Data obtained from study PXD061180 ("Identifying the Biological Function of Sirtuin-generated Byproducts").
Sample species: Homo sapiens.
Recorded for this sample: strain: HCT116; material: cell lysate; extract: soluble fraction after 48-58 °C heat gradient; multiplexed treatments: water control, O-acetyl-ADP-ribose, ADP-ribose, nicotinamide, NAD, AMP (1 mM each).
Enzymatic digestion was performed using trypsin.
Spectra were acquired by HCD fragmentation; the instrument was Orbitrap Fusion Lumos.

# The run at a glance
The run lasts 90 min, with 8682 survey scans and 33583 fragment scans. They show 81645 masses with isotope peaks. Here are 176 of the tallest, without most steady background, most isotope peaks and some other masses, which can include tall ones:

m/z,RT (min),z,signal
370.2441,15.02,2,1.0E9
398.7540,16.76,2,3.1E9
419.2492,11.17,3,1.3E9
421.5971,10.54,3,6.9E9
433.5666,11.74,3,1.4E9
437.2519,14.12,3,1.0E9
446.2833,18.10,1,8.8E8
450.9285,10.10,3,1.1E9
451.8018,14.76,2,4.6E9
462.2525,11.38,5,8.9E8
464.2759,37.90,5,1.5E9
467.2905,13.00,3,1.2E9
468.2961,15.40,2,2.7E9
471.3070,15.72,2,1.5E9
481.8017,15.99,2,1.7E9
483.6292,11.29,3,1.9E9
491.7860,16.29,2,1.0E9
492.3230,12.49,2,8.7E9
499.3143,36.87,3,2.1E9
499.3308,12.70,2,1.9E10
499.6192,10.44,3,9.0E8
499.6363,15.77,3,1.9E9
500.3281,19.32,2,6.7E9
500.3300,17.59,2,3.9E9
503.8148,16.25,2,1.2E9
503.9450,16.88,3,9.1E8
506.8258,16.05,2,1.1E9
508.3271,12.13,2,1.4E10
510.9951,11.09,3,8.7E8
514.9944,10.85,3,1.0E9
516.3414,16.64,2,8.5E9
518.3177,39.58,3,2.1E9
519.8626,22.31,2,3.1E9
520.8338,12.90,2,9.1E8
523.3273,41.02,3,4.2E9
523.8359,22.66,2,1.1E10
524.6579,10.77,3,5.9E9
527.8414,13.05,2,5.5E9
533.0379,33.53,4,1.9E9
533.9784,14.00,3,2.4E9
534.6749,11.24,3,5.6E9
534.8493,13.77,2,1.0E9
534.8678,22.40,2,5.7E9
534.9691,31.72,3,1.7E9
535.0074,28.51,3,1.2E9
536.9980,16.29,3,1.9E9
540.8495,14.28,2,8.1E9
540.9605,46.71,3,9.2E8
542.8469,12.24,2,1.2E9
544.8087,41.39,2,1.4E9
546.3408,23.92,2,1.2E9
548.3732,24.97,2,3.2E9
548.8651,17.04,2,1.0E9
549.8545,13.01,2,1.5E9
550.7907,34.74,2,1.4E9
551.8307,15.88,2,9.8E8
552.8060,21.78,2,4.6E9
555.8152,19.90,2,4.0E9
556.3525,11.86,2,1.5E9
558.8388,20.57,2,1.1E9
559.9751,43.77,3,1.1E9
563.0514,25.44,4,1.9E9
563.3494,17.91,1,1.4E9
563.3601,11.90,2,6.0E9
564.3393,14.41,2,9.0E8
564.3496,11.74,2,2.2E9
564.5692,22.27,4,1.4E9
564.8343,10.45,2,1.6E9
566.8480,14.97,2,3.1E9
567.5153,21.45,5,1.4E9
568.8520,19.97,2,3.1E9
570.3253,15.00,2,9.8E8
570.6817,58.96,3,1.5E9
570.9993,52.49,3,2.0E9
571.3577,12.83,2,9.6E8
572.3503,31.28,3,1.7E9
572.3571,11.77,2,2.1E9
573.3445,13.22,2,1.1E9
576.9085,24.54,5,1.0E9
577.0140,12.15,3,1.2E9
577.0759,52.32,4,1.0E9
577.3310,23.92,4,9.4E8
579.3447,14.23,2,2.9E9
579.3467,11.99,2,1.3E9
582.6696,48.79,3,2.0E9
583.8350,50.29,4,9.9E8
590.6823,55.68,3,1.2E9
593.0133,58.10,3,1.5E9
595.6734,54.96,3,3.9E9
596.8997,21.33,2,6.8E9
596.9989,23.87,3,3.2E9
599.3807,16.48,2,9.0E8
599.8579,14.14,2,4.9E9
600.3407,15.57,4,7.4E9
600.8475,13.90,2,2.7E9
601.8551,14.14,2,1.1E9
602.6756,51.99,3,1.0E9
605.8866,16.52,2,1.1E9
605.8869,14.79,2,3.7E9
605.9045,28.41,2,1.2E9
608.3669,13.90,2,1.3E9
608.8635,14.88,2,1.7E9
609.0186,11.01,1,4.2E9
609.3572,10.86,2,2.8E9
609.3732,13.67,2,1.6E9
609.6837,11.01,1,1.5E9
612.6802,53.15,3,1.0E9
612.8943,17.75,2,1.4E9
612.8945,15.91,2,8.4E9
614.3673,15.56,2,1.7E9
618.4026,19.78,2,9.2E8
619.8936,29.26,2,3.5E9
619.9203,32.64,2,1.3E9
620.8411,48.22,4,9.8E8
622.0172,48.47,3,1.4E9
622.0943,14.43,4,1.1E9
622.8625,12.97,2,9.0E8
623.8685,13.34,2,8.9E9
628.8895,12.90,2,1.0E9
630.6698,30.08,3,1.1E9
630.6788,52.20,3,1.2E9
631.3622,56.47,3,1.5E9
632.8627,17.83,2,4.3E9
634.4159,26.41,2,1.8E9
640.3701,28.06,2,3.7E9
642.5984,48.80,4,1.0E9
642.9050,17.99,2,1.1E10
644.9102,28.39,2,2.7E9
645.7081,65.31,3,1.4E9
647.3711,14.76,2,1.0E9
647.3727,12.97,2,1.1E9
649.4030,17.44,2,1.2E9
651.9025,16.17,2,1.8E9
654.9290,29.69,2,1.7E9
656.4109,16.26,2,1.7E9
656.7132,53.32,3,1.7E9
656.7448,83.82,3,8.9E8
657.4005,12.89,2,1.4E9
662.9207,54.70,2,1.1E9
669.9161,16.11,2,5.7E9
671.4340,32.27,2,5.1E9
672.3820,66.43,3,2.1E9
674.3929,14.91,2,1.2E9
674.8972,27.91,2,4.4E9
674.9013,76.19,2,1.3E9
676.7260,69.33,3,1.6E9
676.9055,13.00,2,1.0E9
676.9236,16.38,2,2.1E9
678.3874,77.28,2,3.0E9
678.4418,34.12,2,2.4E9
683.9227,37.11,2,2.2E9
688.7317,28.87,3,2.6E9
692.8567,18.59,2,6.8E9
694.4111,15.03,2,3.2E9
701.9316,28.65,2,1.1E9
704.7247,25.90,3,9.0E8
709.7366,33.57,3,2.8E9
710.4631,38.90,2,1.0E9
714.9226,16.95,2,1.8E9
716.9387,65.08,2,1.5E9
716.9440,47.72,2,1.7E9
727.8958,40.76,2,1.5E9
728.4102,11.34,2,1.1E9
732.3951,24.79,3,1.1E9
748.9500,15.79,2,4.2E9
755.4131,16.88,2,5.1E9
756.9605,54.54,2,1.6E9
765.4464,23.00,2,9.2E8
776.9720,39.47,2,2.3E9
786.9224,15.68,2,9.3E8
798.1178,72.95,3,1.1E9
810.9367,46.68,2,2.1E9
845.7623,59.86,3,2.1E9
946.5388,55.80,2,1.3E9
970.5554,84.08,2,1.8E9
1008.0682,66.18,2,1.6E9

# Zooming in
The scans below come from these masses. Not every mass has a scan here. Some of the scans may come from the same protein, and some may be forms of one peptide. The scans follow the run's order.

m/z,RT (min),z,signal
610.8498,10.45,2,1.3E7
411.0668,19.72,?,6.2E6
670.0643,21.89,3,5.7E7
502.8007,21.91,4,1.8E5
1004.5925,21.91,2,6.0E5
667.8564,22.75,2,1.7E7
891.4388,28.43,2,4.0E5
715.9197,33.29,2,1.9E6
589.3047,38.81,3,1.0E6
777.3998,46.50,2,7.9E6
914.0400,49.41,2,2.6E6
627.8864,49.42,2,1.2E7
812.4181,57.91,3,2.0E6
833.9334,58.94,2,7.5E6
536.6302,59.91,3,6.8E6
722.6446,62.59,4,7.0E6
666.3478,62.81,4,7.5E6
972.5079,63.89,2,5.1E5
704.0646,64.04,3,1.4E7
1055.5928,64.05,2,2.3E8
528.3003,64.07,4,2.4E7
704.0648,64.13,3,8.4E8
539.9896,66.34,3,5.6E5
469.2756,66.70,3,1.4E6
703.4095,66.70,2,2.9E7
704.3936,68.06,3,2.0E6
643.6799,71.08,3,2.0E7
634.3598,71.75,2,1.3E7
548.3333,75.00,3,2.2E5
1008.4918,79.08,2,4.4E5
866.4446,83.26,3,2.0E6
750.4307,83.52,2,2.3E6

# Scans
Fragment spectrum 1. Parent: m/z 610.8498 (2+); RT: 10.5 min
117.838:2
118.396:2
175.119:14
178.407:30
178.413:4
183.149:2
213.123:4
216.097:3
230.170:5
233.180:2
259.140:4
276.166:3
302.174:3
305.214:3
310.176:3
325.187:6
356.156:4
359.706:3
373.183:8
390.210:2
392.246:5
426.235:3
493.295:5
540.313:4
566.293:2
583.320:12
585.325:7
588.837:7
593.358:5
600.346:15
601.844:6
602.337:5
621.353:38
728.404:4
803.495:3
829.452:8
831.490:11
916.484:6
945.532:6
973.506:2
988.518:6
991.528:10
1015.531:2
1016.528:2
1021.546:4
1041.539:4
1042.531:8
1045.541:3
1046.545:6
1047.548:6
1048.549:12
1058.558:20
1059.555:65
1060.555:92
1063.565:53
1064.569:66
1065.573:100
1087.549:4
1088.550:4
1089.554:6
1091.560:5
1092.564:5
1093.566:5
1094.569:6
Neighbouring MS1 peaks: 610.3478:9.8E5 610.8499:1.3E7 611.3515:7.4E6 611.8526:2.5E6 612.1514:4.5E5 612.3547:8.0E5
Best candidate: [TMTpro]-STQPLNTR [99%]
Annotated peaks:
m/z 621.353: b(3)+
m/z 600.346: y(5)+
m/z 175.119: y(1)+
m/z 583.320: y(5)-NH3+
m/z 831.490: b(5)+
m/z 373.183: y(3)-NH3+
m/z 829.452: y(7)+
m/z 601.844: prec-H2O++
m/z 945.532: b(6)+
m/z 593.358: a(3)+
m/z 493.295: b(2)+
m/z 392.246: b(1)+
m/z 602.337: prec-NH3++
m/z 259.140: y(2)-NH3+
m/z 728.404: y(6)+
m/z 305.214: cleaved tag
m/z 803.495: a(5)+
m/z 276.166: y(2)+
m/z 390.210: y(3)+

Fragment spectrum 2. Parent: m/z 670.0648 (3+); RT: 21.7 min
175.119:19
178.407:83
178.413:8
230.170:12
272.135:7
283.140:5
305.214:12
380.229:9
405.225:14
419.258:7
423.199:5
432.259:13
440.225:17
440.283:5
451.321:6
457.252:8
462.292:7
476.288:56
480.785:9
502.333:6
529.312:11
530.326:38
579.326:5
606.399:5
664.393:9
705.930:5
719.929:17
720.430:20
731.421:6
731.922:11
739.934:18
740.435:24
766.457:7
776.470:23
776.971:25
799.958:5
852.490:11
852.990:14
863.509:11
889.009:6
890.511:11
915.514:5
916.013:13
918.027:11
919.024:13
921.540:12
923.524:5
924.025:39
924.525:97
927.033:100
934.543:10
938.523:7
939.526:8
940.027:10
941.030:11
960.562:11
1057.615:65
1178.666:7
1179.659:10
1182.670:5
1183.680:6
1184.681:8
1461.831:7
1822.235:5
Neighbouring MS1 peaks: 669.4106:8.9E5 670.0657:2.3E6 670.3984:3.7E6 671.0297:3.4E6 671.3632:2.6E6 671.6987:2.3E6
Best candidate: [TMTpro]-PQPPARPPPPVLPANR [99%]
Annotated peaks:
m/z 1057.615: y(10)+
m/z 476.288: b(6)++
m/z 530.326: b(2)+
m/z 776.971: b(12)++ isotope
m/z 740.435: y(14)++ isotope
m/z 776.470: b(12)++
m/z 720.430: b(11)++ isotope
m/z 175.119: y(1)+
m/z 739.934: y(14)++
m/z 440.225: y(4)-NH3+
m/z 719.929: b(11)++
m/z 432.259: y(8)++
m/z 305.214: cleaved tag
m/z 863.509: y(8)+
m/z 529.312: y(10)++
m/z 960.562: y(9)+
m/z 934.543: b(6)-NH3+
m/z 480.785: y(9)++
m/z 664.393: prec-NH3+++
m/z 457.252: y(4)+
m/z 272.135: y(2)-NH3+
m/z 766.457: y(7)+
m/z 1461.831: y(14)-NH3+
m/z 731.421: y(14)-NH3++
m/z 502.333: a(2)+
m/z 283.140: int PAN

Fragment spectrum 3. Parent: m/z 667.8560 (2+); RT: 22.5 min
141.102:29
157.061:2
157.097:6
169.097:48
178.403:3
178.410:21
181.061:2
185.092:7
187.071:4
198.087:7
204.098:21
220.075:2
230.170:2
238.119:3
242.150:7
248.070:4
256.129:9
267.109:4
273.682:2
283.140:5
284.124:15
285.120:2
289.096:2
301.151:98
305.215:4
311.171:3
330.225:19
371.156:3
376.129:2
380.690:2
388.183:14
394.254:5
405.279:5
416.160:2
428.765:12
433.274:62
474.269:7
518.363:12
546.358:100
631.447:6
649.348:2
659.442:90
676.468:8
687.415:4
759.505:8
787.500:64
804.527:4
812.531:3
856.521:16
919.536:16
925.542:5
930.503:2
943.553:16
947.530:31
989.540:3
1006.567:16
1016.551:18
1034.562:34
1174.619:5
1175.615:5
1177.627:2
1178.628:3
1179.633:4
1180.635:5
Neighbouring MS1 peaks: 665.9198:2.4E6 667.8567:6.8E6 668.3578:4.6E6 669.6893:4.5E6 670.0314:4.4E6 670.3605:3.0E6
Best candidate: [TMTpro]-QILQC[Carbamidomethyl]SPAN [99%]
Annotated peaks:
m/z 546.358: b(2)+
m/z 301.151: y(3)+
m/z 659.442: b(3)+
m/z 787.500: b(4)+
m/z 433.274: b(1)+
m/z 169.097: int PA
m/z 1034.562: b(6)+
m/z 947.530: b(5)+
m/z 141.102: int PA-CO
m/z 204.098: y(2)+
m/z 1016.551: b(6)-H2O+
m/z 919.536: a(5)+
m/z 1006.567: a(6)+
m/z 284.124: y(3)-NH3+
m/z 388.183: y(4)+
m/z 518.363: a(2)+
m/z 256.129: int SPA
m/z 759.505: a(4)+
m/z 242.150: int LQ
m/z 185.092: int SP
m/z 631.447: a(3)+
m/z 157.097: int SP-CO
m/z 405.279: a(1)+
m/z 283.140: y(3)-H2O+
m/z 187.071: y(2)-NH3+
m/z 305.215: cleaved tag
m/z 248.070: int C[Carbamidomethyl]S
m/z 371.156: y(4)-NH3+
m/z 238.119: int SPA-H2O
m/z 220.075: int C[Carbamidomethyl]S-CO
m/z 289.096: int QC[Carbamidomethyl]
m/z 930.503: b(5)-NH3+
m/z 376.129: int QC[Carbamidomethyl]S
m/z 416.160: int C[Carbamidomethyl]SPA

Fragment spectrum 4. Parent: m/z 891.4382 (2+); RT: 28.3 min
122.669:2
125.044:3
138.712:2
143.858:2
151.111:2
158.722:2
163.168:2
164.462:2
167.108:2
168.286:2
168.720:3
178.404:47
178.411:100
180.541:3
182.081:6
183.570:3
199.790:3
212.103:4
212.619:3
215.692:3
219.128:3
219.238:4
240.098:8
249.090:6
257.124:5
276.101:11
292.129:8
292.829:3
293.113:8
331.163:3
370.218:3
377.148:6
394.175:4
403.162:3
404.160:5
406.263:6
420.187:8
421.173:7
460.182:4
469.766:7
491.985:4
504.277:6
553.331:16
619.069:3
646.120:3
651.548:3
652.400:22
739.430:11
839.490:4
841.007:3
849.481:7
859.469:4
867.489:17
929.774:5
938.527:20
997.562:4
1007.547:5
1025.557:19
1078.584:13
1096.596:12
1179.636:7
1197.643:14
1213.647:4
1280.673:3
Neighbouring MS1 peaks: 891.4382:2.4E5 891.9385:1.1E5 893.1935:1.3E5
Best candidate: [TMTpro]-TFVSQASATM[Oxidation]QQY [99%]
Annotated peaks:
m/z 652.400: b(3)+
m/z 938.527: b(6)+
m/z 1025.557: b(7)+
m/z 867.489: b(5)+
m/z 553.331: b(2)+
m/z 1197.643: b(9)+
m/z 1078.584: b(8)-H2O+
m/z 1096.596: b(8)+
m/z 739.430: b(4)+
m/z 292.129: y(2)-H2O+
m/z 293.113: y(2)-NH3+
m/z 420.187: y(3)-H2O+
m/z 849.481: b(5)-H2O+
m/z 1179.636: b(9)-H2O+
m/z 421.173: y(3)-NH3+
m/z 406.263: b(1)+
m/z 377.148: int TM[Oxidation]Q
m/z 182.081: y(1)+
m/z 1007.547: b(7)-H2O+
m/z 404.160: int M[Oxidation]QQ
m/z 839.490: a(5)+
m/z 997.562: a(7)+
m/z 1280.673: b(10)-CH4SO+
m/z 331.163: int ASAT

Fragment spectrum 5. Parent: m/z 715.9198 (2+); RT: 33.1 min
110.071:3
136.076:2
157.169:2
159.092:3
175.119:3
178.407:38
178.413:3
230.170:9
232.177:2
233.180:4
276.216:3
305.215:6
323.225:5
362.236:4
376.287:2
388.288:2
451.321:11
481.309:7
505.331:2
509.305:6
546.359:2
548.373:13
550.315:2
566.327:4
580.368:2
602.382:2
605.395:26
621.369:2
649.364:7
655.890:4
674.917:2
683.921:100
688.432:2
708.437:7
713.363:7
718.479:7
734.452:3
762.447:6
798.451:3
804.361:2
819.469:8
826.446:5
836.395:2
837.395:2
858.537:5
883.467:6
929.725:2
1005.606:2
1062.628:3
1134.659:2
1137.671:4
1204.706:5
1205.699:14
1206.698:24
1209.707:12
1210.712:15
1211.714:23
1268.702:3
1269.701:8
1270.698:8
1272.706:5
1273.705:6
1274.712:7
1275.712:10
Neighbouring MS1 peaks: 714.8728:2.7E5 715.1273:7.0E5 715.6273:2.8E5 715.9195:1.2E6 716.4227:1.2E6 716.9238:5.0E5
Best candidate: [TMTpro]-GFGM[Oxidation]IGPK[TMTpro] [99%]
Annotated peaks:
m/z 683.921: prec-CH4SO++
m/z 605.395: y(3)+
m/z 548.373: y(2)+
m/z 451.321: y(1)+
m/z 819.469: b(6)-CH4SO+
m/z 481.309: a(2)+
m/z 649.364: b(4)-CH4SO+
m/z 718.479: y(4)+
m/z 713.363: b(4)+
m/z 762.447: b(5)-CH4SO+
m/z 305.215: cleaved tag
m/z 883.467: b(6)+
m/z 509.305: b(2)+
m/z 826.446: b(5)+
m/z 858.537: y(6)-CH4SO+
m/z 566.327: b(3)+
m/z 362.236: b(1)+
m/z 798.451: a(5)+
m/z 1005.606: y(7)-CH4SO+

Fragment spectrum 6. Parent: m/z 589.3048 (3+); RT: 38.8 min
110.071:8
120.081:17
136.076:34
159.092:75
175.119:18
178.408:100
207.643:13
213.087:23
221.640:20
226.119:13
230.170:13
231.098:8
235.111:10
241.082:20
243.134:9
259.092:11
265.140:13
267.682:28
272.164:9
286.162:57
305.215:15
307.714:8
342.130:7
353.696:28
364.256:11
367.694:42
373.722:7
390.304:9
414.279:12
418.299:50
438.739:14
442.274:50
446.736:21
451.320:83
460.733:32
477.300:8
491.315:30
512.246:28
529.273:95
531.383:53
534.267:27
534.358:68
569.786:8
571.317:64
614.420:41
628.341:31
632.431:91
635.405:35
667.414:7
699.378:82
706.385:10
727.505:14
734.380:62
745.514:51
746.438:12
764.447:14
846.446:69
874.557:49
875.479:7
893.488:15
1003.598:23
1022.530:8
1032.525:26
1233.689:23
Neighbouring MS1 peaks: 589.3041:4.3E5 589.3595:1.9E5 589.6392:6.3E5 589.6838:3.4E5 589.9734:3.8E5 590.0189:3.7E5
Best candidate: [TMTpro]-HEYWFAVPQER [99%]
Annotated peaks:
m/z 529.273: y(4)+
m/z 699.378: y(6)+
m/z 159.092: W immonium
m/z 846.446: y(7)+
m/z 571.317: b(2)+
m/z 734.380: b(3)+
m/z 286.162: b(2)++
m/z 442.274: b(1)+
m/z 367.694: b(3)++
m/z 136.076: Y immonium
m/z 460.733: b(4)++
m/z 628.341: y(5)+
m/z 512.246: y(4)-NH3+
m/z 534.267: b(5)++
m/z 1032.525: y(8)+
m/z 221.640: b(1)++
m/z 175.119: y(1)+
m/z 120.081: F immonium
m/z 305.215: cleaved tag
m/z 265.140: y(4)++
m/z 226.119: int PQ
m/z 414.279: a(1)+
m/z 706.385: a(3)+
m/z 569.786: b(6)++
m/z 110.071: H immonium

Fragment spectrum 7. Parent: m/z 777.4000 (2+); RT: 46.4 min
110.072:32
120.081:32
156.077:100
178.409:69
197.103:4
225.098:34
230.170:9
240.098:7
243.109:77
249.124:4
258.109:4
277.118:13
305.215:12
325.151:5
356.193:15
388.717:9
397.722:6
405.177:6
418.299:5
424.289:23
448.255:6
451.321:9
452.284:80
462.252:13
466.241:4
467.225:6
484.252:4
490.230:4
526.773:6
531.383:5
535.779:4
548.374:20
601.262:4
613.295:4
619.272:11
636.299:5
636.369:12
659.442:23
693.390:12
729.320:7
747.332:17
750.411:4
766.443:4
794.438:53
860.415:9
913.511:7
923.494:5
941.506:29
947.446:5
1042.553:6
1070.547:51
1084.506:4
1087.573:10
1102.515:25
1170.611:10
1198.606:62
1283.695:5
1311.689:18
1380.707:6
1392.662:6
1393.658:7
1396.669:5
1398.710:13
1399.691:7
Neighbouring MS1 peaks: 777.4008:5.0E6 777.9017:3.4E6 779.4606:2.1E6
Best candidate: [TMTpro]-FPSGTFEQISH [99%]
Annotated peaks:
m/z 156.077: y(1)+
m/z 452.284: b(1)+
m/z 243.109: y(2)+
m/z 1198.606: b(8)+
m/z 794.438: b(5)+
m/z 1070.547: b(7)+
m/z 225.098: y(2)-H2O+
m/z 120.081: F immonium
m/z 110.072: H immonium
m/z 941.506: b(6)+
m/z 1102.515: y(10)+
m/z 424.289: a(1)+
m/z 1311.689: b(9)+
m/z 356.193: y(3)+
m/z 277.118: int FE
m/z 636.369: b(3)+
m/z 305.215: cleaved tag
m/z 693.390: b(4)+
m/z 619.272: int PSGTFE
m/z 1170.611: a(8)+
m/z 240.098: int EQ-H2O
m/z 913.511: a(6)+
m/z 1042.553: a(7)+
m/z 467.225: y(4)-NH3+
m/z 1380.707: b(10)-H2O+
m/z 405.177: int FEQ
m/z 1283.695: a(9)+
m/z 923.494: b(6)-H2O+
m/z 766.443: a(5)+
m/z 258.109: int EQ
m/z 466.241: y(4)-H2O+
m/z 484.252: y(4)+
m/z 249.124: int TF
m/z 613.295: y(5)+
m/z 490.230: int PSGTF
m/z 1084.506: y(10)-H2O+

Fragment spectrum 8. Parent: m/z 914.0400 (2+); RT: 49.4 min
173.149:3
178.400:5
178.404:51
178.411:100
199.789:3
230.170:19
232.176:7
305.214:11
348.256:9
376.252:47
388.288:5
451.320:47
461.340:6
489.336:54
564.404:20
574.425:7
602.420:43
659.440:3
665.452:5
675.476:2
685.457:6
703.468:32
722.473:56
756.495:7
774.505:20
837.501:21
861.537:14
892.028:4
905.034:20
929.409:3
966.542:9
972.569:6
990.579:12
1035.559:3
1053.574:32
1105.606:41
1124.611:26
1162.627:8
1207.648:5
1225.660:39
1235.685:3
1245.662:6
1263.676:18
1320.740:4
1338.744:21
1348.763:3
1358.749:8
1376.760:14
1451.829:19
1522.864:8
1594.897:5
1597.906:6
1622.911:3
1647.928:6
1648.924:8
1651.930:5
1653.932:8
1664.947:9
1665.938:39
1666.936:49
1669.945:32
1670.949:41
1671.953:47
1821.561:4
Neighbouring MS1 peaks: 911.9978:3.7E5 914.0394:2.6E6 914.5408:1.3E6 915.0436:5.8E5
Best candidate: [TMTpro]-ALLTASEDGTLK[TMTpro] [99%]
Annotated peaks:
m/z 722.473: y(4)+
m/z 489.336: b(2)+
m/z 376.252: b(1)+
m/z 451.320: y(1)+
m/z 602.420: b(3)+
m/z 1105.606: b(8)+
m/z 1225.660: y(9)+
m/z 703.468: b(4)+
m/z 1053.574: y(7)+
m/z 1124.611: y(8)+
m/z 837.501: y(5)+
m/z 1338.744: y(10)+
m/z 564.404: y(2)+
m/z 905.034: prec-H2O++
m/z 774.505: b(5)+
m/z 1451.829: y(11)+
m/z 1263.676: b(10)+
m/z 1376.760: b(11)+
m/z 861.537: b(6)+
m/z 990.579: b(7)+
m/z 305.214: cleaved tag
m/z 966.542: y(6)+
m/z 348.256: a(1)+
m/z 1358.749: b(11)-H2O+
m/z 1162.627: b(9)+
m/z 756.495: b(5)-H2O+
m/z 574.425: a(3)+
m/z 1245.662: b(10)-H2O+
m/z 685.457: b(4)-H2O+
m/z 461.340: a(2)+
m/z 972.569: b(7)-H2O+
m/z 1207.648: y(9)-H2O+
m/z 665.452: y(3)+
m/z 1320.740: y(10)-H2O+
m/z 1348.763: a(11)+
m/z 1235.685: a(10)+
m/z 1035.559: y(7)-H2O+
m/z 675.476: a(4)+

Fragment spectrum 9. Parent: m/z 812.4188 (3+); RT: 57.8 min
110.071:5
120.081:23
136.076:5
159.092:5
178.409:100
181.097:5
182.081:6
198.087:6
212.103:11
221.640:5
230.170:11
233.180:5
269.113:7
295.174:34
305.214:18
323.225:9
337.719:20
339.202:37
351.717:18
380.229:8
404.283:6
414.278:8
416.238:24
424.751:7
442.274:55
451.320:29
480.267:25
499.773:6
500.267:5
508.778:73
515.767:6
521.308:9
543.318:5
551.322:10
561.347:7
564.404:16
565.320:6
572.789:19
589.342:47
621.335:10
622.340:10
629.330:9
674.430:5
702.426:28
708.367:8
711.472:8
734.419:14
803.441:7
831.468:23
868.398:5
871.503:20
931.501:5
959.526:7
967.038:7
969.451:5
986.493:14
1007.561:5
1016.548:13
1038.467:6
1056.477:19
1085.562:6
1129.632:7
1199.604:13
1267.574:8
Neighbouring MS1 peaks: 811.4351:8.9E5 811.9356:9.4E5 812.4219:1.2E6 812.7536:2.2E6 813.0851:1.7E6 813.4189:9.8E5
Best candidate: [TMTpro]-VGSC[Carbamidomethyl]C[Carbamidomethyl]TSPNPTVC[Carbamidomethyl]FLK[TMTpro] [99%]
Annotated peaks:
m/z 451.320: y(1)+
m/z 120.081: F immonium
m/z 871.503: y(4)+
m/z 1056.477: b(7)+
m/z 305.214: cleaved tag
m/z 564.404: y(2)+
m/z 711.472: y(3)+
m/z 1267.574: b(9)+
m/z 708.367: b(4)+
m/z 404.283: b(1)+
m/z 1038.467: b(7)-H2O+
m/z 868.398: b(5)+
m/z 969.451: b(6)+

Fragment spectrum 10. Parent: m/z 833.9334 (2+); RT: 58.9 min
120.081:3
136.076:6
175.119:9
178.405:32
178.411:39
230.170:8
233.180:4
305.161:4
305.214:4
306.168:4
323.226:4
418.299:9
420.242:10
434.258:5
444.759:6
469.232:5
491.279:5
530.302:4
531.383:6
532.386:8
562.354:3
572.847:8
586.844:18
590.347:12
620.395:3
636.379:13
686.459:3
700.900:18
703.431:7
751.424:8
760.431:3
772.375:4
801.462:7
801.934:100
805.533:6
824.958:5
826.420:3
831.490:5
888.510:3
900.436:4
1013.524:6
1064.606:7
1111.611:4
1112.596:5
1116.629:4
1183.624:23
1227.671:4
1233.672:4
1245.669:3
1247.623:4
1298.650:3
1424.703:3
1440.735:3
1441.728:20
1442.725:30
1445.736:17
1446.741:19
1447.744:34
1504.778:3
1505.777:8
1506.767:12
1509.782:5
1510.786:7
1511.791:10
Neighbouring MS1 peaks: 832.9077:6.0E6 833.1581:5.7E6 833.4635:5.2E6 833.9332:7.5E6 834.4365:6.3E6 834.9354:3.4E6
Best candidate: [TMTpro]-DAVLQGM[Oxidation]FYFR [90%]
Annotated peaks:
m/z 801.934: prec-CH4SO++
m/z 1183.624: y(10)-CH4SO+
m/z 590.347: b(3)+
m/z 420.242: b(1)+
m/z 175.119: y(1)+
m/z 703.431: b(4)+
m/z 1013.524: y(8)-CH4SO+
m/z 136.076: Y immonium
m/z 831.490: b(5)+
m/z 1112.596: y(9)-CH4SO+
m/z 491.279: b(2)+
m/z 1247.623: y(10)+
m/z 900.436: y(7)-CH4SO+
m/z 305.161: y(2)-NH3+
m/z 305.214: cleaved tag
m/z 772.375: y(6)-CH4SO+
m/z 562.354: a(3)+
m/z 120.081: F immonium
m/z 888.510: b(6)+

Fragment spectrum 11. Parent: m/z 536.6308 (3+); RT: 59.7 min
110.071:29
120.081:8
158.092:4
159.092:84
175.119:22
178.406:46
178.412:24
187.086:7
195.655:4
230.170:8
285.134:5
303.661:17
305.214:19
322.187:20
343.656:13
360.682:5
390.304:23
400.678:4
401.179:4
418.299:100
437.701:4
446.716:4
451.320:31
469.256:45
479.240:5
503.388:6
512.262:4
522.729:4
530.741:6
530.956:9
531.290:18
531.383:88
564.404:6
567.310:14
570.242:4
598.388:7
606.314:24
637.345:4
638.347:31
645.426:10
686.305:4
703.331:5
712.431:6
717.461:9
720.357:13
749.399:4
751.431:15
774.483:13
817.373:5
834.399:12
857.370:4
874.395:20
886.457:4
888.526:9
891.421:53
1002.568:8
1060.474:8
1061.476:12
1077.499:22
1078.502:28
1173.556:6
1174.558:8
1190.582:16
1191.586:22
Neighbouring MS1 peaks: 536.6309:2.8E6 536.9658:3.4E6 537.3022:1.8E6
Best candidate: [TMTpro]-ILWGNNHFFR [99%]
Annotated peaks:
m/z 418.299: b(1)+
m/z 531.383: b(2)+
m/z 159.092: W immonium
m/z 891.421: y(7)+
m/z 469.256: y(3)+
m/z 110.071: H immonium
m/z 1078.502: y(8)+ isotope
m/z 606.314: y(4)+
m/z 390.304: a(1)+
m/z 1191.586: y(9)+ isotope
m/z 175.119: y(1)+
m/z 1077.499: y(8)+
m/z 322.187: y(2)+
m/z 874.395: y(7)-NH3+
m/z 305.214: cleaved tag
m/z 303.661: y(4)++
m/z 1190.582: y(9)+
m/z 720.357: y(5)+
m/z 774.483: b(4)+
m/z 834.399: y(6)+
m/z 717.461: b(3)+
m/z 888.526: b(5)+
m/z 530.956: prec-NH3+++
m/z 1060.474: y(8)-NH3+
m/z 120.081: F immonium
m/z 1174.558: y(9)-NH3+ isotope
m/z 1002.568: b(6)+
m/z 503.388: a(2)+
m/z 1173.556: y(9)-NH3+
m/z 530.741: y(8)-NH3++
m/z 703.331: y(5)-NH3+
m/z 285.134: int HF
m/z 817.373: y(6)-NH3+
m/z 360.682: y(5)++
m/z 158.092: y(1)-NH3+
m/z 437.701: y(7)-NH3++

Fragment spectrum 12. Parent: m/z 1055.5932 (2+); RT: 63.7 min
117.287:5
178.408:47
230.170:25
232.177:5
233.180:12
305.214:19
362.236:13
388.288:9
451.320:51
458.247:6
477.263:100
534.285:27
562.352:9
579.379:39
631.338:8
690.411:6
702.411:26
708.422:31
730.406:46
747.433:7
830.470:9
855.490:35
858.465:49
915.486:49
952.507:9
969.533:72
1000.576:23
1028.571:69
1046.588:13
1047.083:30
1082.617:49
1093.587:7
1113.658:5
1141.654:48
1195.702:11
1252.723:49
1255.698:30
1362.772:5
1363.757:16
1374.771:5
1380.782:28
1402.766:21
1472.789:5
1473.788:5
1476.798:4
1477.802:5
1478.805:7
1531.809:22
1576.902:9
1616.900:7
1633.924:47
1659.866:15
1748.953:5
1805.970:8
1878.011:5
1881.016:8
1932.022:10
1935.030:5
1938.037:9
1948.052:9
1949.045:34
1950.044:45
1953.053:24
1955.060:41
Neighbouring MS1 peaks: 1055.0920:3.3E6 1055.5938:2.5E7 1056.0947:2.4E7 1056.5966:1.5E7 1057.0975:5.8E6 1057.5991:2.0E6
Best candidate: [TMTpro]-GDGPVQGIINFEQK[TMTpro] [99%]
Annotated peaks:
m/z 477.263: b(2)+
m/z 969.533: y(5)+
m/z 1028.571: b(8)+
m/z 451.320: y(1)+
m/z 858.465: b(6)+
m/z 1252.723: y(8)+
m/z 1082.617: y(6)+
m/z 915.486: b(7)+
m/z 1141.654: b(9)+
m/z 1633.924: y(12)+
m/z 730.406: b(5)+
m/z 579.379: y(2)+
m/z 855.490: y(4)+
m/z 708.422: y(3)+
m/z 1255.698: b(10)+
m/z 1047.083: prec-NH3++
m/z 1380.782: y(9)+
m/z 534.285: b(3)+
m/z 702.411: a(5)+
m/z 1000.576: a(8)+
m/z 1531.809: b(12)+
m/z 1402.766: b(11)+
m/z 305.214: cleaved tag
m/z 1363.757: y(9)-NH3+
m/z 1659.866: b(13)+
m/z 362.236: b(1)+
m/z 1046.588: prec-H2O++
m/z 1195.702: y(7)+
m/z 830.470: a(6)+
m/z 1576.902: y(11)+
m/z 952.507: y(5)-NH3+
m/z 562.352: y(2)-NH3+
m/z 631.338: b(4)+
m/z 1616.900: y(12)-NH3+
m/z 690.411: y(3)-H2O+
m/z 1113.658: a(9)+
m/z 1748.953: y(13)+
m/z 1362.772: y(9)-H2O+
m/z 1374.771: a(11)+

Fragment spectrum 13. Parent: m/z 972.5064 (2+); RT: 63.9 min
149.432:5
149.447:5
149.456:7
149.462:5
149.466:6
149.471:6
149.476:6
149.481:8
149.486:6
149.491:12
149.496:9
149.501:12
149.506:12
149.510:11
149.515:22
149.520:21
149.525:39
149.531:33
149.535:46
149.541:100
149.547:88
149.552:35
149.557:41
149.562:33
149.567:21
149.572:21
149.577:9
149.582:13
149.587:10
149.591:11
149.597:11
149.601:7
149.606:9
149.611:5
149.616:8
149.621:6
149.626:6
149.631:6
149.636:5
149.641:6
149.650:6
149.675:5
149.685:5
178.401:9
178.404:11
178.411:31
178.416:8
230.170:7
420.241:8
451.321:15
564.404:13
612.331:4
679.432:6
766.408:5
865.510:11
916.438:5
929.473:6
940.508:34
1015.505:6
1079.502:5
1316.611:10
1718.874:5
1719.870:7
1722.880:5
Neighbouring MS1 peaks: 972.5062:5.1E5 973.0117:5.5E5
Best candidate: [TMTpro]-DM[Oxidation]YSYVWDIK[TMTpro] [70%]
Annotated peaks:
m/z 940.508: prec-CH4SO++
m/z 451.321: y(1)+
m/z 564.404: y(2)+
m/z 865.510: y(4)+
m/z 1316.611: b(8)-CH4SO+
m/z 420.241: b(1)+
m/z 1015.505: b(6)-CH4SO+
m/z 679.432: y(3)+
m/z 1079.502: b(6)+
m/z 916.438: b(5)-CH4SO+

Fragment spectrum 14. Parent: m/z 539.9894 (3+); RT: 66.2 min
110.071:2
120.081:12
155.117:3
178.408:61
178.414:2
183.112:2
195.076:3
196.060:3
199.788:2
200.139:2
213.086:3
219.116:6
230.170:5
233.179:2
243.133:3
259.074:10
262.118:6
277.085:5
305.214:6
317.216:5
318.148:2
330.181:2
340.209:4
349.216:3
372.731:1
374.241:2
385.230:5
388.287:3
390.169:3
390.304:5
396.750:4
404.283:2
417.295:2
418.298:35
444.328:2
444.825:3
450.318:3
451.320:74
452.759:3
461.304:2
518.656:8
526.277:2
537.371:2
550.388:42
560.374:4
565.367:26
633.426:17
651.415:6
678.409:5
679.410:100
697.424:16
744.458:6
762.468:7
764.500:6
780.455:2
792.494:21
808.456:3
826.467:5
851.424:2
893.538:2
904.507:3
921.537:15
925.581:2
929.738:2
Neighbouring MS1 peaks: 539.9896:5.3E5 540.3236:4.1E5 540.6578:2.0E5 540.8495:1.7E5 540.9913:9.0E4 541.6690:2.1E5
Best candidate: [TMTpro]-IFNIEM[Oxidation]VK[TMTpro] [99%]
Annotated peaks:
m/z 679.410: b(3)+
m/z 451.320: y(1)+
m/z 550.388: y(2)+
m/z 418.298: b(1)+
m/z 565.367: b(2)+
m/z 792.494: b(4)+
m/z 633.426: y(3)-CH4SO+
m/z 697.424: y(3)+
m/z 921.537: b(5)+
m/z 120.081: F immonium
m/z 259.074: int EM[Oxidation]-H2O
m/z 518.656: prec-CH4SO+++
m/z 762.468: y(4)-CH4SO+
m/z 262.118: int FN
m/z 651.415: a(3)+
m/z 305.214: cleaved tag
m/z 764.500: a(4)+
m/z 390.304: a(1)+
m/z 317.216: y(3)-CH4SO++
m/z 826.467: y(4)+
m/z 277.085: int EM[Oxidation]
m/z 349.216: y(3)++
m/z 808.456: y(4)-H2O+
m/z 390.169: int IEM[Oxidation]
m/z 904.507: b(5)-NH3+
m/z 243.133: int IE
m/z 537.371: a(2)+
m/z 893.538: a(5)+

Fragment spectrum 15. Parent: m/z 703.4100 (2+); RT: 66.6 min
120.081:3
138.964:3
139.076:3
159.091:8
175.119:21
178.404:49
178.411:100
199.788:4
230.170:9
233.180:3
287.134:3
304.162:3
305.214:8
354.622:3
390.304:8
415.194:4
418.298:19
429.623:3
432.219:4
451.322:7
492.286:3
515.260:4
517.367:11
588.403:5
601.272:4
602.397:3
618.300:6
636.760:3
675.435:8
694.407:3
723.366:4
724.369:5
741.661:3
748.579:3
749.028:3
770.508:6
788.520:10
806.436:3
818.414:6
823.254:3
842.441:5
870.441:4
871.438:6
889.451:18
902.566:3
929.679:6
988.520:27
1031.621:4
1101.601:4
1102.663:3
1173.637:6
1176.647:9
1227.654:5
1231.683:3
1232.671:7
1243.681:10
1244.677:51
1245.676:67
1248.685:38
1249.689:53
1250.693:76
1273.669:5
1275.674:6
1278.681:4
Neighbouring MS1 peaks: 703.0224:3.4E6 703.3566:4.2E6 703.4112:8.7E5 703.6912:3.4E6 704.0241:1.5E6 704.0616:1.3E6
Best candidate: [TMTpro]-LVASLWGAER [99%]
Annotated peaks:
m/z 988.520: y(9)+
m/z 175.119: y(1)+
m/z 418.298: b(1)+
m/z 889.451: y(8)+
m/z 517.367: b(2)+
m/z 788.520: b(5)+
m/z 390.304: a(1)+
m/z 305.214: cleaved tag
m/z 675.435: b(4)+
m/z 159.091: W immonium
m/z 871.438: y(8)-H2O+
m/z 618.300: y(5)+
m/z 818.414: y(7)+
m/z 770.508: b(5)-H2O+
m/z 588.403: b(3)+
m/z 601.272: y(5)-NH3+
m/z 1031.621: b(7)+
m/z 415.194: y(4)-NH3+
m/z 432.219: y(4)+
m/z 287.134: y(2)-NH3+
m/z 1102.663: b(8)+
m/z 694.407: prec-H2O++
m/z 304.162: y(2)+

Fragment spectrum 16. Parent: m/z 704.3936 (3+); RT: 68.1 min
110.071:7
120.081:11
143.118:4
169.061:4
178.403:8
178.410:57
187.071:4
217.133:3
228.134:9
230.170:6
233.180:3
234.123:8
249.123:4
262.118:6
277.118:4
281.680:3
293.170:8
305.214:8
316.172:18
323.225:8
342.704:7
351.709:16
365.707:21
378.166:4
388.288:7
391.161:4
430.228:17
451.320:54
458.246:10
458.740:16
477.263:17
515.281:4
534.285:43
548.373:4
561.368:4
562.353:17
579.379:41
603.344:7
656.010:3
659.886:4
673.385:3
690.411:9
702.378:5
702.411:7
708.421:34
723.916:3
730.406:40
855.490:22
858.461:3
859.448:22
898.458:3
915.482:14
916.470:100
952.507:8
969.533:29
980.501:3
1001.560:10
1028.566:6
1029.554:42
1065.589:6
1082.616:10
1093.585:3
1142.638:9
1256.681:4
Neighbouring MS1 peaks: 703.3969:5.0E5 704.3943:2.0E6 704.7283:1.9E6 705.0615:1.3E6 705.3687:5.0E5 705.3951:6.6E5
Against scan 12, the neutral mass is about 0.99 Da heavier. Shared peaks include that scan's b(3)+, b(5)+, y(1)+, y(2)+, y(3)+, y(4)+, y(5)+ and y(6)+. Shifted by that mass: that scan's b(6)+ to 859.448, b(7)+ to 916.470, b(8)+ to 1029.554, b(9)+ to 1142.638, b(10)+ to 1256.681.
Best candidate: [TMTpro]-GDGPVQ[Deamidated]GIINFEQK[TMTpro] [99%]
Annotated peaks:
m/z 916.470: b(7)+
m/z 451.320: y(1)+
m/z 534.285: b(3)+
m/z 1029.554: b(8)+
m/z 579.379: y(2)+
m/z 730.406: b(5)+
m/z 708.421: y(3)+
m/z 969.533: y(5)+
m/z 859.448: b(6)+
m/z 855.490: y(4)+
m/z 477.263: b(2)+
m/z 562.353: y(2)-NH3+
m/z 120.081: F immonium
m/z 1001.560: a(8)+
m/z 1082.616: y(6)+
m/z 690.411: y(3)-H2O+
m/z 228.134: int IN
m/z 1142.638: b(9)+
m/z 952.507: y(5)-NH3+
m/z 305.214: cleaved tag
m/z 234.123: int NF-CO
m/z 702.411: a(5)+
m/z 262.118: int NF
m/z 1065.589: y(6)-NH3+
m/z 187.071: int Q[Deamidated]G
m/z 277.118: int FE
m/z 561.368: y(2)-H2O+
m/z 1256.681: b(10)+
m/z 391.161: int NFE
m/z 249.123: int FE-CO
m/z 281.680: y(2)-NH3++
m/z 898.458: b(7)-H2O+

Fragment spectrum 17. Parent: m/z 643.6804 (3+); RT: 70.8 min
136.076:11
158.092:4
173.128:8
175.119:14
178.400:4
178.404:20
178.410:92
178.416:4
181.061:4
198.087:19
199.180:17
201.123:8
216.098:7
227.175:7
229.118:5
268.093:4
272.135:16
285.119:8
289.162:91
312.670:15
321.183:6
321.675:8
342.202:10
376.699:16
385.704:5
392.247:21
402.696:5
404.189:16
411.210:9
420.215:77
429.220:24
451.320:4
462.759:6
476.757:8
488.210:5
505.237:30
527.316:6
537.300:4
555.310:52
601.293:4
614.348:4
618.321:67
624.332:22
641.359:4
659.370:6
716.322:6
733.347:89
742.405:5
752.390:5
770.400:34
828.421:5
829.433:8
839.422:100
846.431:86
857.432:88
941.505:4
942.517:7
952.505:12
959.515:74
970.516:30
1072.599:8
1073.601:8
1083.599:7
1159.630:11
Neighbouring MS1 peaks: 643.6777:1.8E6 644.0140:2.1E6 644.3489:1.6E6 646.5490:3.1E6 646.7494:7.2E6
Best candidate: [TMTpro]-SYSQSILLDLTDNR [99%]
Annotated peaks:
m/z 839.422: b(5)-H2O+
m/z 289.162: y(2)+
m/z 733.347: y(6)+
m/z 857.432: b(5)+
m/z 846.431: y(7)+
m/z 959.515: y(8)+
m/z 618.321: y(5)+
m/z 555.310: b(2)+
m/z 770.400: b(4)+
m/z 970.516: b(6)+
m/z 505.237: y(4)+
m/z 624.332: b(3)-H2O+
m/z 392.247: b(1)+
m/z 198.087: int SQ-H2O
m/z 199.180: int IL-CO
m/z 272.135: y(2)-NH3+
m/z 404.189: y(3)+
m/z 175.119: y(1)+
m/z 952.505: b(6)-H2O+
m/z 1159.630: y(10)+
m/z 136.076: Y immonium
m/z 342.202: int LLD
m/z 173.128: int SI-CO
m/z 201.123: int SI
m/z 1073.601: y(9)+ isotope
m/z 829.433: a(5)+
m/z 1072.599: y(9)+
m/z 1083.599: b(7)+
m/z 942.517: a(6)+
m/z 216.098: int SQ
m/z 227.175: int IL
m/z 527.316: a(2)+
m/z 716.322: y(6)-NH3+
m/z 488.210: y(4)-NH3+
m/z 828.421: y(7)-H2O+
m/z 752.390: b(4)-H2O+
m/z 742.405: a(4)+
m/z 229.118: int LD
m/z 158.092: y(1)-NH3+
m/z 537.300: b(2)-H2O+
m/z 614.348: a(3)+
m/z 941.505: y(8)-H2O+
m/z 601.293: y(5)-NH3+

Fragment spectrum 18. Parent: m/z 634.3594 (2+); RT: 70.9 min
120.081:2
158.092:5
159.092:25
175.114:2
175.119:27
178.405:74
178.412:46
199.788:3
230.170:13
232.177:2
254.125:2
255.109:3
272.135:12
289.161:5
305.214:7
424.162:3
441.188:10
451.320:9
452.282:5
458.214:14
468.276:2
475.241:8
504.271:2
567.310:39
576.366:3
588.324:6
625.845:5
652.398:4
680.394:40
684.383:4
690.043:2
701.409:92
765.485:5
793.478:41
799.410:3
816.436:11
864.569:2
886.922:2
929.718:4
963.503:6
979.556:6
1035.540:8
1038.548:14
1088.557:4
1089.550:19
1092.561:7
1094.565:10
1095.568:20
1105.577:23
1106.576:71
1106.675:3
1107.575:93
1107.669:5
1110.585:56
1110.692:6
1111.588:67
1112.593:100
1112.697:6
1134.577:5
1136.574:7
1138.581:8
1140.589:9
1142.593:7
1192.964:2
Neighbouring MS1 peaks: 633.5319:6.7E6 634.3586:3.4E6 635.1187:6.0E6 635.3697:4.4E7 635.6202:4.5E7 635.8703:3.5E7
Best candidate: [TMTpro]-FDLIWNR [99%]
Annotated peaks:
m/z 701.409: y(5)+
m/z 793.478: b(4)+
m/z 680.394: b(3)+
m/z 567.310: b(2)+
m/z 175.119: y(1)+
m/z 159.092: W immonium
m/z 458.214: y(3)-NH3+
m/z 272.135: y(2)-NH3+
m/z 816.436: y(6)+
m/z 475.241: y(3)+
m/z 305.214: cleaved tag
m/z 979.556: b(5)+
m/z 588.324: y(4)+
m/z 289.161: y(2)+
m/z 765.485: a(4)+
m/z 158.092: y(1)-NH3+
m/z 625.845: prec-NH3++
m/z 452.282: b(1)+
m/z 684.383: y(5)-NH3+
m/z 652.398: a(3)+
m/z 799.410: y(6)-NH3+
m/z 120.081: F immonium

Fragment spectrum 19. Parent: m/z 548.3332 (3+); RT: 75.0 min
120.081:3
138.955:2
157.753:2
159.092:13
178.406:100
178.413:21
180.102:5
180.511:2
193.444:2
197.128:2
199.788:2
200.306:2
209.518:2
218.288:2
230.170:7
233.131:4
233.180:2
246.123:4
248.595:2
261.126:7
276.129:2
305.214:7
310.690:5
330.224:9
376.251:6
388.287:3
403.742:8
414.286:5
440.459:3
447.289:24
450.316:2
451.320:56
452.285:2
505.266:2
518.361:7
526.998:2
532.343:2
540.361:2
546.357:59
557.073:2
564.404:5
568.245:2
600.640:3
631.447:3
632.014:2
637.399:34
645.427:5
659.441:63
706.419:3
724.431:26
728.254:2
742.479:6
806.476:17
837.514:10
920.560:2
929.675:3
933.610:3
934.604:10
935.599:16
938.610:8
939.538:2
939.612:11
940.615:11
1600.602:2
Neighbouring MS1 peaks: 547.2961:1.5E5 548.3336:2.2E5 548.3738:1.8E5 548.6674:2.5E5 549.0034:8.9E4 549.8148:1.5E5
Best candidate: [TMTpro]-AAVLM[Oxidation]LSWK[TMTpro] [99%]
Annotated peaks:
m/z 659.441: b(4)+
m/z 546.357: b(3)+
m/z 451.320: y(1)+
m/z 637.399: y(2)+
m/z 724.431: y(3)+
m/z 447.289: b(2)+
m/z 806.476: b(5)+
m/z 159.092: W immonium
m/z 837.514: y(4)+
m/z 305.214: cleaved tag
m/z 518.361: a(3)+
m/z 261.126: int LM[Oxidation]
m/z 742.479: b(5)-CH4SO+
m/z 376.251: b(1)+
m/z 310.690: y(2)-NH3++
m/z 233.131: int LM[Oxidation]-CO
m/z 706.419: y(3)-H2O+
m/z 631.447: a(4)+
m/z 526.998: prec-CH4SO+++

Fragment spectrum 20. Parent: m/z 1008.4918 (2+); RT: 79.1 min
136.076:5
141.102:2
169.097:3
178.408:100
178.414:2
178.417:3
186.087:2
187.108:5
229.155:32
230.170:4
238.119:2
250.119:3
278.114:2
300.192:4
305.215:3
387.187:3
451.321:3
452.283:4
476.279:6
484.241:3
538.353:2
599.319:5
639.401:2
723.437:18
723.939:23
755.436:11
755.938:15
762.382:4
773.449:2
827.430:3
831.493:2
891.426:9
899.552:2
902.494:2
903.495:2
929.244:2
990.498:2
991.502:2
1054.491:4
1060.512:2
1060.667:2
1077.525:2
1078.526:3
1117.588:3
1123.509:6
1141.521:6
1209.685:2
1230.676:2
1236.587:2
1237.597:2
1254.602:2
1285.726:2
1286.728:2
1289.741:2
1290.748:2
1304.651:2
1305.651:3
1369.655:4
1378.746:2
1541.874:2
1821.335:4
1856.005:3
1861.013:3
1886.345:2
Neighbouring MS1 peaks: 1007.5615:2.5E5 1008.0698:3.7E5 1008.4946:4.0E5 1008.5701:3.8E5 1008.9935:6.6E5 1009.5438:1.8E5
Best candidate: [TMTpro]-FM[Oxidation]YEYSINYGQAPL [99%]
Annotated peaks:
m/z 229.155: y(2)+
m/z 891.426: b(4)+
m/z 1141.521: b(6)+
m/z 1123.509: b(6)-H2O+
m/z 136.076: Y immonium
m/z 599.319: b(2)+
m/z 1054.491: b(5)+
m/z 300.192: y(3)+
m/z 452.283: b(1)+
m/z 762.382: b(3)+
m/z 827.430: b(4)-CH4SO+
m/z 305.215: cleaved tag
m/z 1078.526: b(6)-CH4SO+ isotope
m/z 1305.651: b(8)-CH4SO+ isotope
m/z 1304.651: b(8)-CH4SO+
m/z 1077.525: b(6)-CH4SO+
m/z 1237.597: b(7)-H2O+ isotope
m/z 1236.587: b(7)-H2O+
m/z 1254.602: b(7)+

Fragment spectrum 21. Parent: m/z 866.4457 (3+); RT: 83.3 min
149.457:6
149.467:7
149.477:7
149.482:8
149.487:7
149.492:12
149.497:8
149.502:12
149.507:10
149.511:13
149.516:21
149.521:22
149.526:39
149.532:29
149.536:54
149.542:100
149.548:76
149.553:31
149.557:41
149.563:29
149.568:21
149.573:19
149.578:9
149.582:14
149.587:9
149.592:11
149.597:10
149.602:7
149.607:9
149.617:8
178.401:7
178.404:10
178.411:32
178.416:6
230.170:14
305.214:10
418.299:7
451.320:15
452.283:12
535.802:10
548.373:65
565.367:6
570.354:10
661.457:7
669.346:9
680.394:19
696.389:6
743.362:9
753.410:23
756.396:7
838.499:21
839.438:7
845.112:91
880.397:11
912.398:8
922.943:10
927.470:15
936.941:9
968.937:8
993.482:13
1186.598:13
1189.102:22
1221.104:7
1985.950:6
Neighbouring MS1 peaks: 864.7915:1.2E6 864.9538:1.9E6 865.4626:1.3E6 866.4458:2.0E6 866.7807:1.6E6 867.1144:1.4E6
Best candidate: [TMTpro]-FLDGNEM[Oxidation]TLADC[Carbamidomethyl]NLLPK[TMTpro] and a sodium ion in place of a proton (+21.982 Da), position not fixed by the fragments [40%]
Annotated peaks:
m/z 845.112: prec-CH4SO+++
m/z 548.373: y(2)+
m/z 680.394: b(3)+
m/z 451.320: y(1)+
m/z 452.283: b(1)+
m/z 305.214: cleaved tag
m/z 661.457: y(3)+
m/z 565.367: b(2)+
m/z 1985.950: b(15)-CH4SO+

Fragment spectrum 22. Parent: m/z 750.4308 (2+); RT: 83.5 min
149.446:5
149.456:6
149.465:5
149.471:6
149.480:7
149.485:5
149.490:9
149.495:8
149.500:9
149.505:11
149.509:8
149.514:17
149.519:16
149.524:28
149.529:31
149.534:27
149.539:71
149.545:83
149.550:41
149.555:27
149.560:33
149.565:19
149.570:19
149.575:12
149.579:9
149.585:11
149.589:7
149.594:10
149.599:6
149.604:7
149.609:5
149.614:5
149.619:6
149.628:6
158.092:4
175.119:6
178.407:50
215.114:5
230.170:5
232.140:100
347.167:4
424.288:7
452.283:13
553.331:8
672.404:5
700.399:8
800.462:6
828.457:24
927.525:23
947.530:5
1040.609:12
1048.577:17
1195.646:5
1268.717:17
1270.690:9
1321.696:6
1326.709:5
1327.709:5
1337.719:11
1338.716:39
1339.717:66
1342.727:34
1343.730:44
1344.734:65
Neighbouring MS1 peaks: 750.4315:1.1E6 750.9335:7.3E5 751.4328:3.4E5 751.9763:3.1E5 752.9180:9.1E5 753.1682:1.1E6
Best candidate: [TMTpro]-FTFQVIIDGR [99%]
Annotated peaks:
m/z 232.140: y(2)+
m/z 828.457: b(4)+
m/z 927.525: b(5)+
m/z 1268.717: b(8)+
m/z 1048.577: y(9)+
m/z 452.283: b(1)+
m/z 1040.609: b(6)+
m/z 700.399: b(3)+
m/z 553.331: b(2)+
m/z 424.288: a(1)+
m/z 175.119: y(1)+
m/z 800.462: y(7)+
m/z 672.404: y(6)+
m/z 947.530: y(8)+
m/z 215.114: y(2)-NH3+
m/z 158.092: y(1)-NH3+
m/z 347.167: y(3)+

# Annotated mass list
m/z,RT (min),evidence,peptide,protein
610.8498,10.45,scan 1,[TMTpro]-STQPLNTR,WAPL
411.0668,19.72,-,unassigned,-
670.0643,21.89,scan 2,[TMTpro]-PQPPARPPPPVLPANR,PDCD6IP
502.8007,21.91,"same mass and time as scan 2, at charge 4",[TMTpro]-PQPPARPPPPVLPANR,PDCD6IP
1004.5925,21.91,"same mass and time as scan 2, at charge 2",[TMTpro]-PQPPARPPPPVLPANR,PDCD6IP
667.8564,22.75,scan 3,[TMTpro]-QILQC[Carbamidomethyl]SPAN,TK1
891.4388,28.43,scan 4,[TMTpro]-TFVSQASATM[Oxidation]QQY,OXR1
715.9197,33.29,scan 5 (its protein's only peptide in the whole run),[TMTpro]-GFGM[Oxidation]IGPK[TMTpro],TMEM214 (rests on one peptide)
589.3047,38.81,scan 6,[TMTpro]-HEYWFAVPQER,OXR1
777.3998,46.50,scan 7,[TMTpro]-FPSGTFEQISH,"GC of Bos taurus, a contaminant"
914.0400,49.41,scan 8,[TMTpro]-ALLTASEDGTLK[TMTpro],STRN4
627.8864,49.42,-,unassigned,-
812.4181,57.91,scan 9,[TMTpro]-VGSC[Carbamidomethyl]C[Carbamidomethyl]TSPNPTVC[Carbamidomethyl]FLK[TMTpro],"GC of Bos taurus, a contaminant"
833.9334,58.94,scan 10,[TMTpro]-DAVLQGM[Oxidation]FYFR,GCLC
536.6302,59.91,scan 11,[TMTpro]-ILWGNNHFFR,KIF13A (or a close relative)
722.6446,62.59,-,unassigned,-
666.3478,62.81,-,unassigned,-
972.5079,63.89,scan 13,[TMTpro]-DM[Oxidation]YSYVWDIK[TMTpro] (uncertain),"OGA, if the peptide is right"
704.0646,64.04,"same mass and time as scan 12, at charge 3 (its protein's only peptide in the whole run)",[TMTpro]-GDGPVQGIINFEQK[TMTpro],SOD1 (rests on one peptide)
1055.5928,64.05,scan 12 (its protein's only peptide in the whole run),[TMTpro]-GDGPVQGIINFEQK[TMTpro],SOD1 (rests on one peptide)
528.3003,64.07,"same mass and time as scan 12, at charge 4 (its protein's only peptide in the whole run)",[TMTpro]-GDGPVQGIINFEQK[TMTpro],SOD1 (rests on one peptide)
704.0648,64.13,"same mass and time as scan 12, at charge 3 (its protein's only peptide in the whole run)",[TMTpro]-GDGPVQGIINFEQK[TMTpro],SOD1 (rests on one peptide)
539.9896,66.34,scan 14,[TMTpro]-IFNIEM[Oxidation]VK[TMTpro],ATPAF1
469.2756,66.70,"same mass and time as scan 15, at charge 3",[TMTpro]-LVASLWGAER,WAPL
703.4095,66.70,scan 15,[TMTpro]-LVASLWGAER,WAPL
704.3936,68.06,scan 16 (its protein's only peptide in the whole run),[TMTpro]-GDGPVQ[Deamidated]GIINFEQK[TMTpro],SOD1 (rests on one peptide)
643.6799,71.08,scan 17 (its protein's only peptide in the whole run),[TMTpro]-SYSQSILLDLTDNR,CD109 (rests on one peptide)
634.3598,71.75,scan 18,[TMTpro]-FDLIWNR,ATPAF1
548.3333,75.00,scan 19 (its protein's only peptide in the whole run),[TMTpro]-AAVLM[Oxidation]LSWK[TMTpro],DPP8 (rests on one peptide)
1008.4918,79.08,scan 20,[TMTpro]-FM[Oxidation]YEYSINYGQAPL,"GC of Bos taurus, a contaminant"
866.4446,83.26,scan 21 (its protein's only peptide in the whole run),"[TMTpro]-FLDGNEM[Oxidation]TLADC[Carbamidomethyl]NLLPK[TMTpro], carrying a sodium ion in place of a proton (+21.982 Da) at an undetermined site (only a guess)","CLIC4, if the peptide is right (rests on one peptide)"
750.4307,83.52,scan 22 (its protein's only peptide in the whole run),[TMTpro]-FTFQVIIDGR,EIF2AK2 (rests on one peptide)

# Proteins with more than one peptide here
- Scans 1 and 15: 2 peptides of Wings apart-like protein homolog (WAPL, Q7Z5K2). These scans cover residues 667-674 and 844-853 of its 1190 residues.
- Scans 4 and 6: 2 peptides of Oxidation resistance protein 1 (OXR1, Q8N573). These scans cover residues 570-582 and 589-599 of its 874 residues.
- Scans 7, 9 and 20: 3 peptides of Vitamin D-binding protein (GC, Q3MHN5, Bos taurus), a common contaminant. These scans cover residues 52-62, 159-172 and 186-201 of its 474 residues.
- Scans 14 and 18: 2 peptides of ATP synthase mitochondrial F1 complex assembly factor 1 (ATPAF1, Q5TC12). These scans cover residues 147-154 and 184-190 of its 328 residues.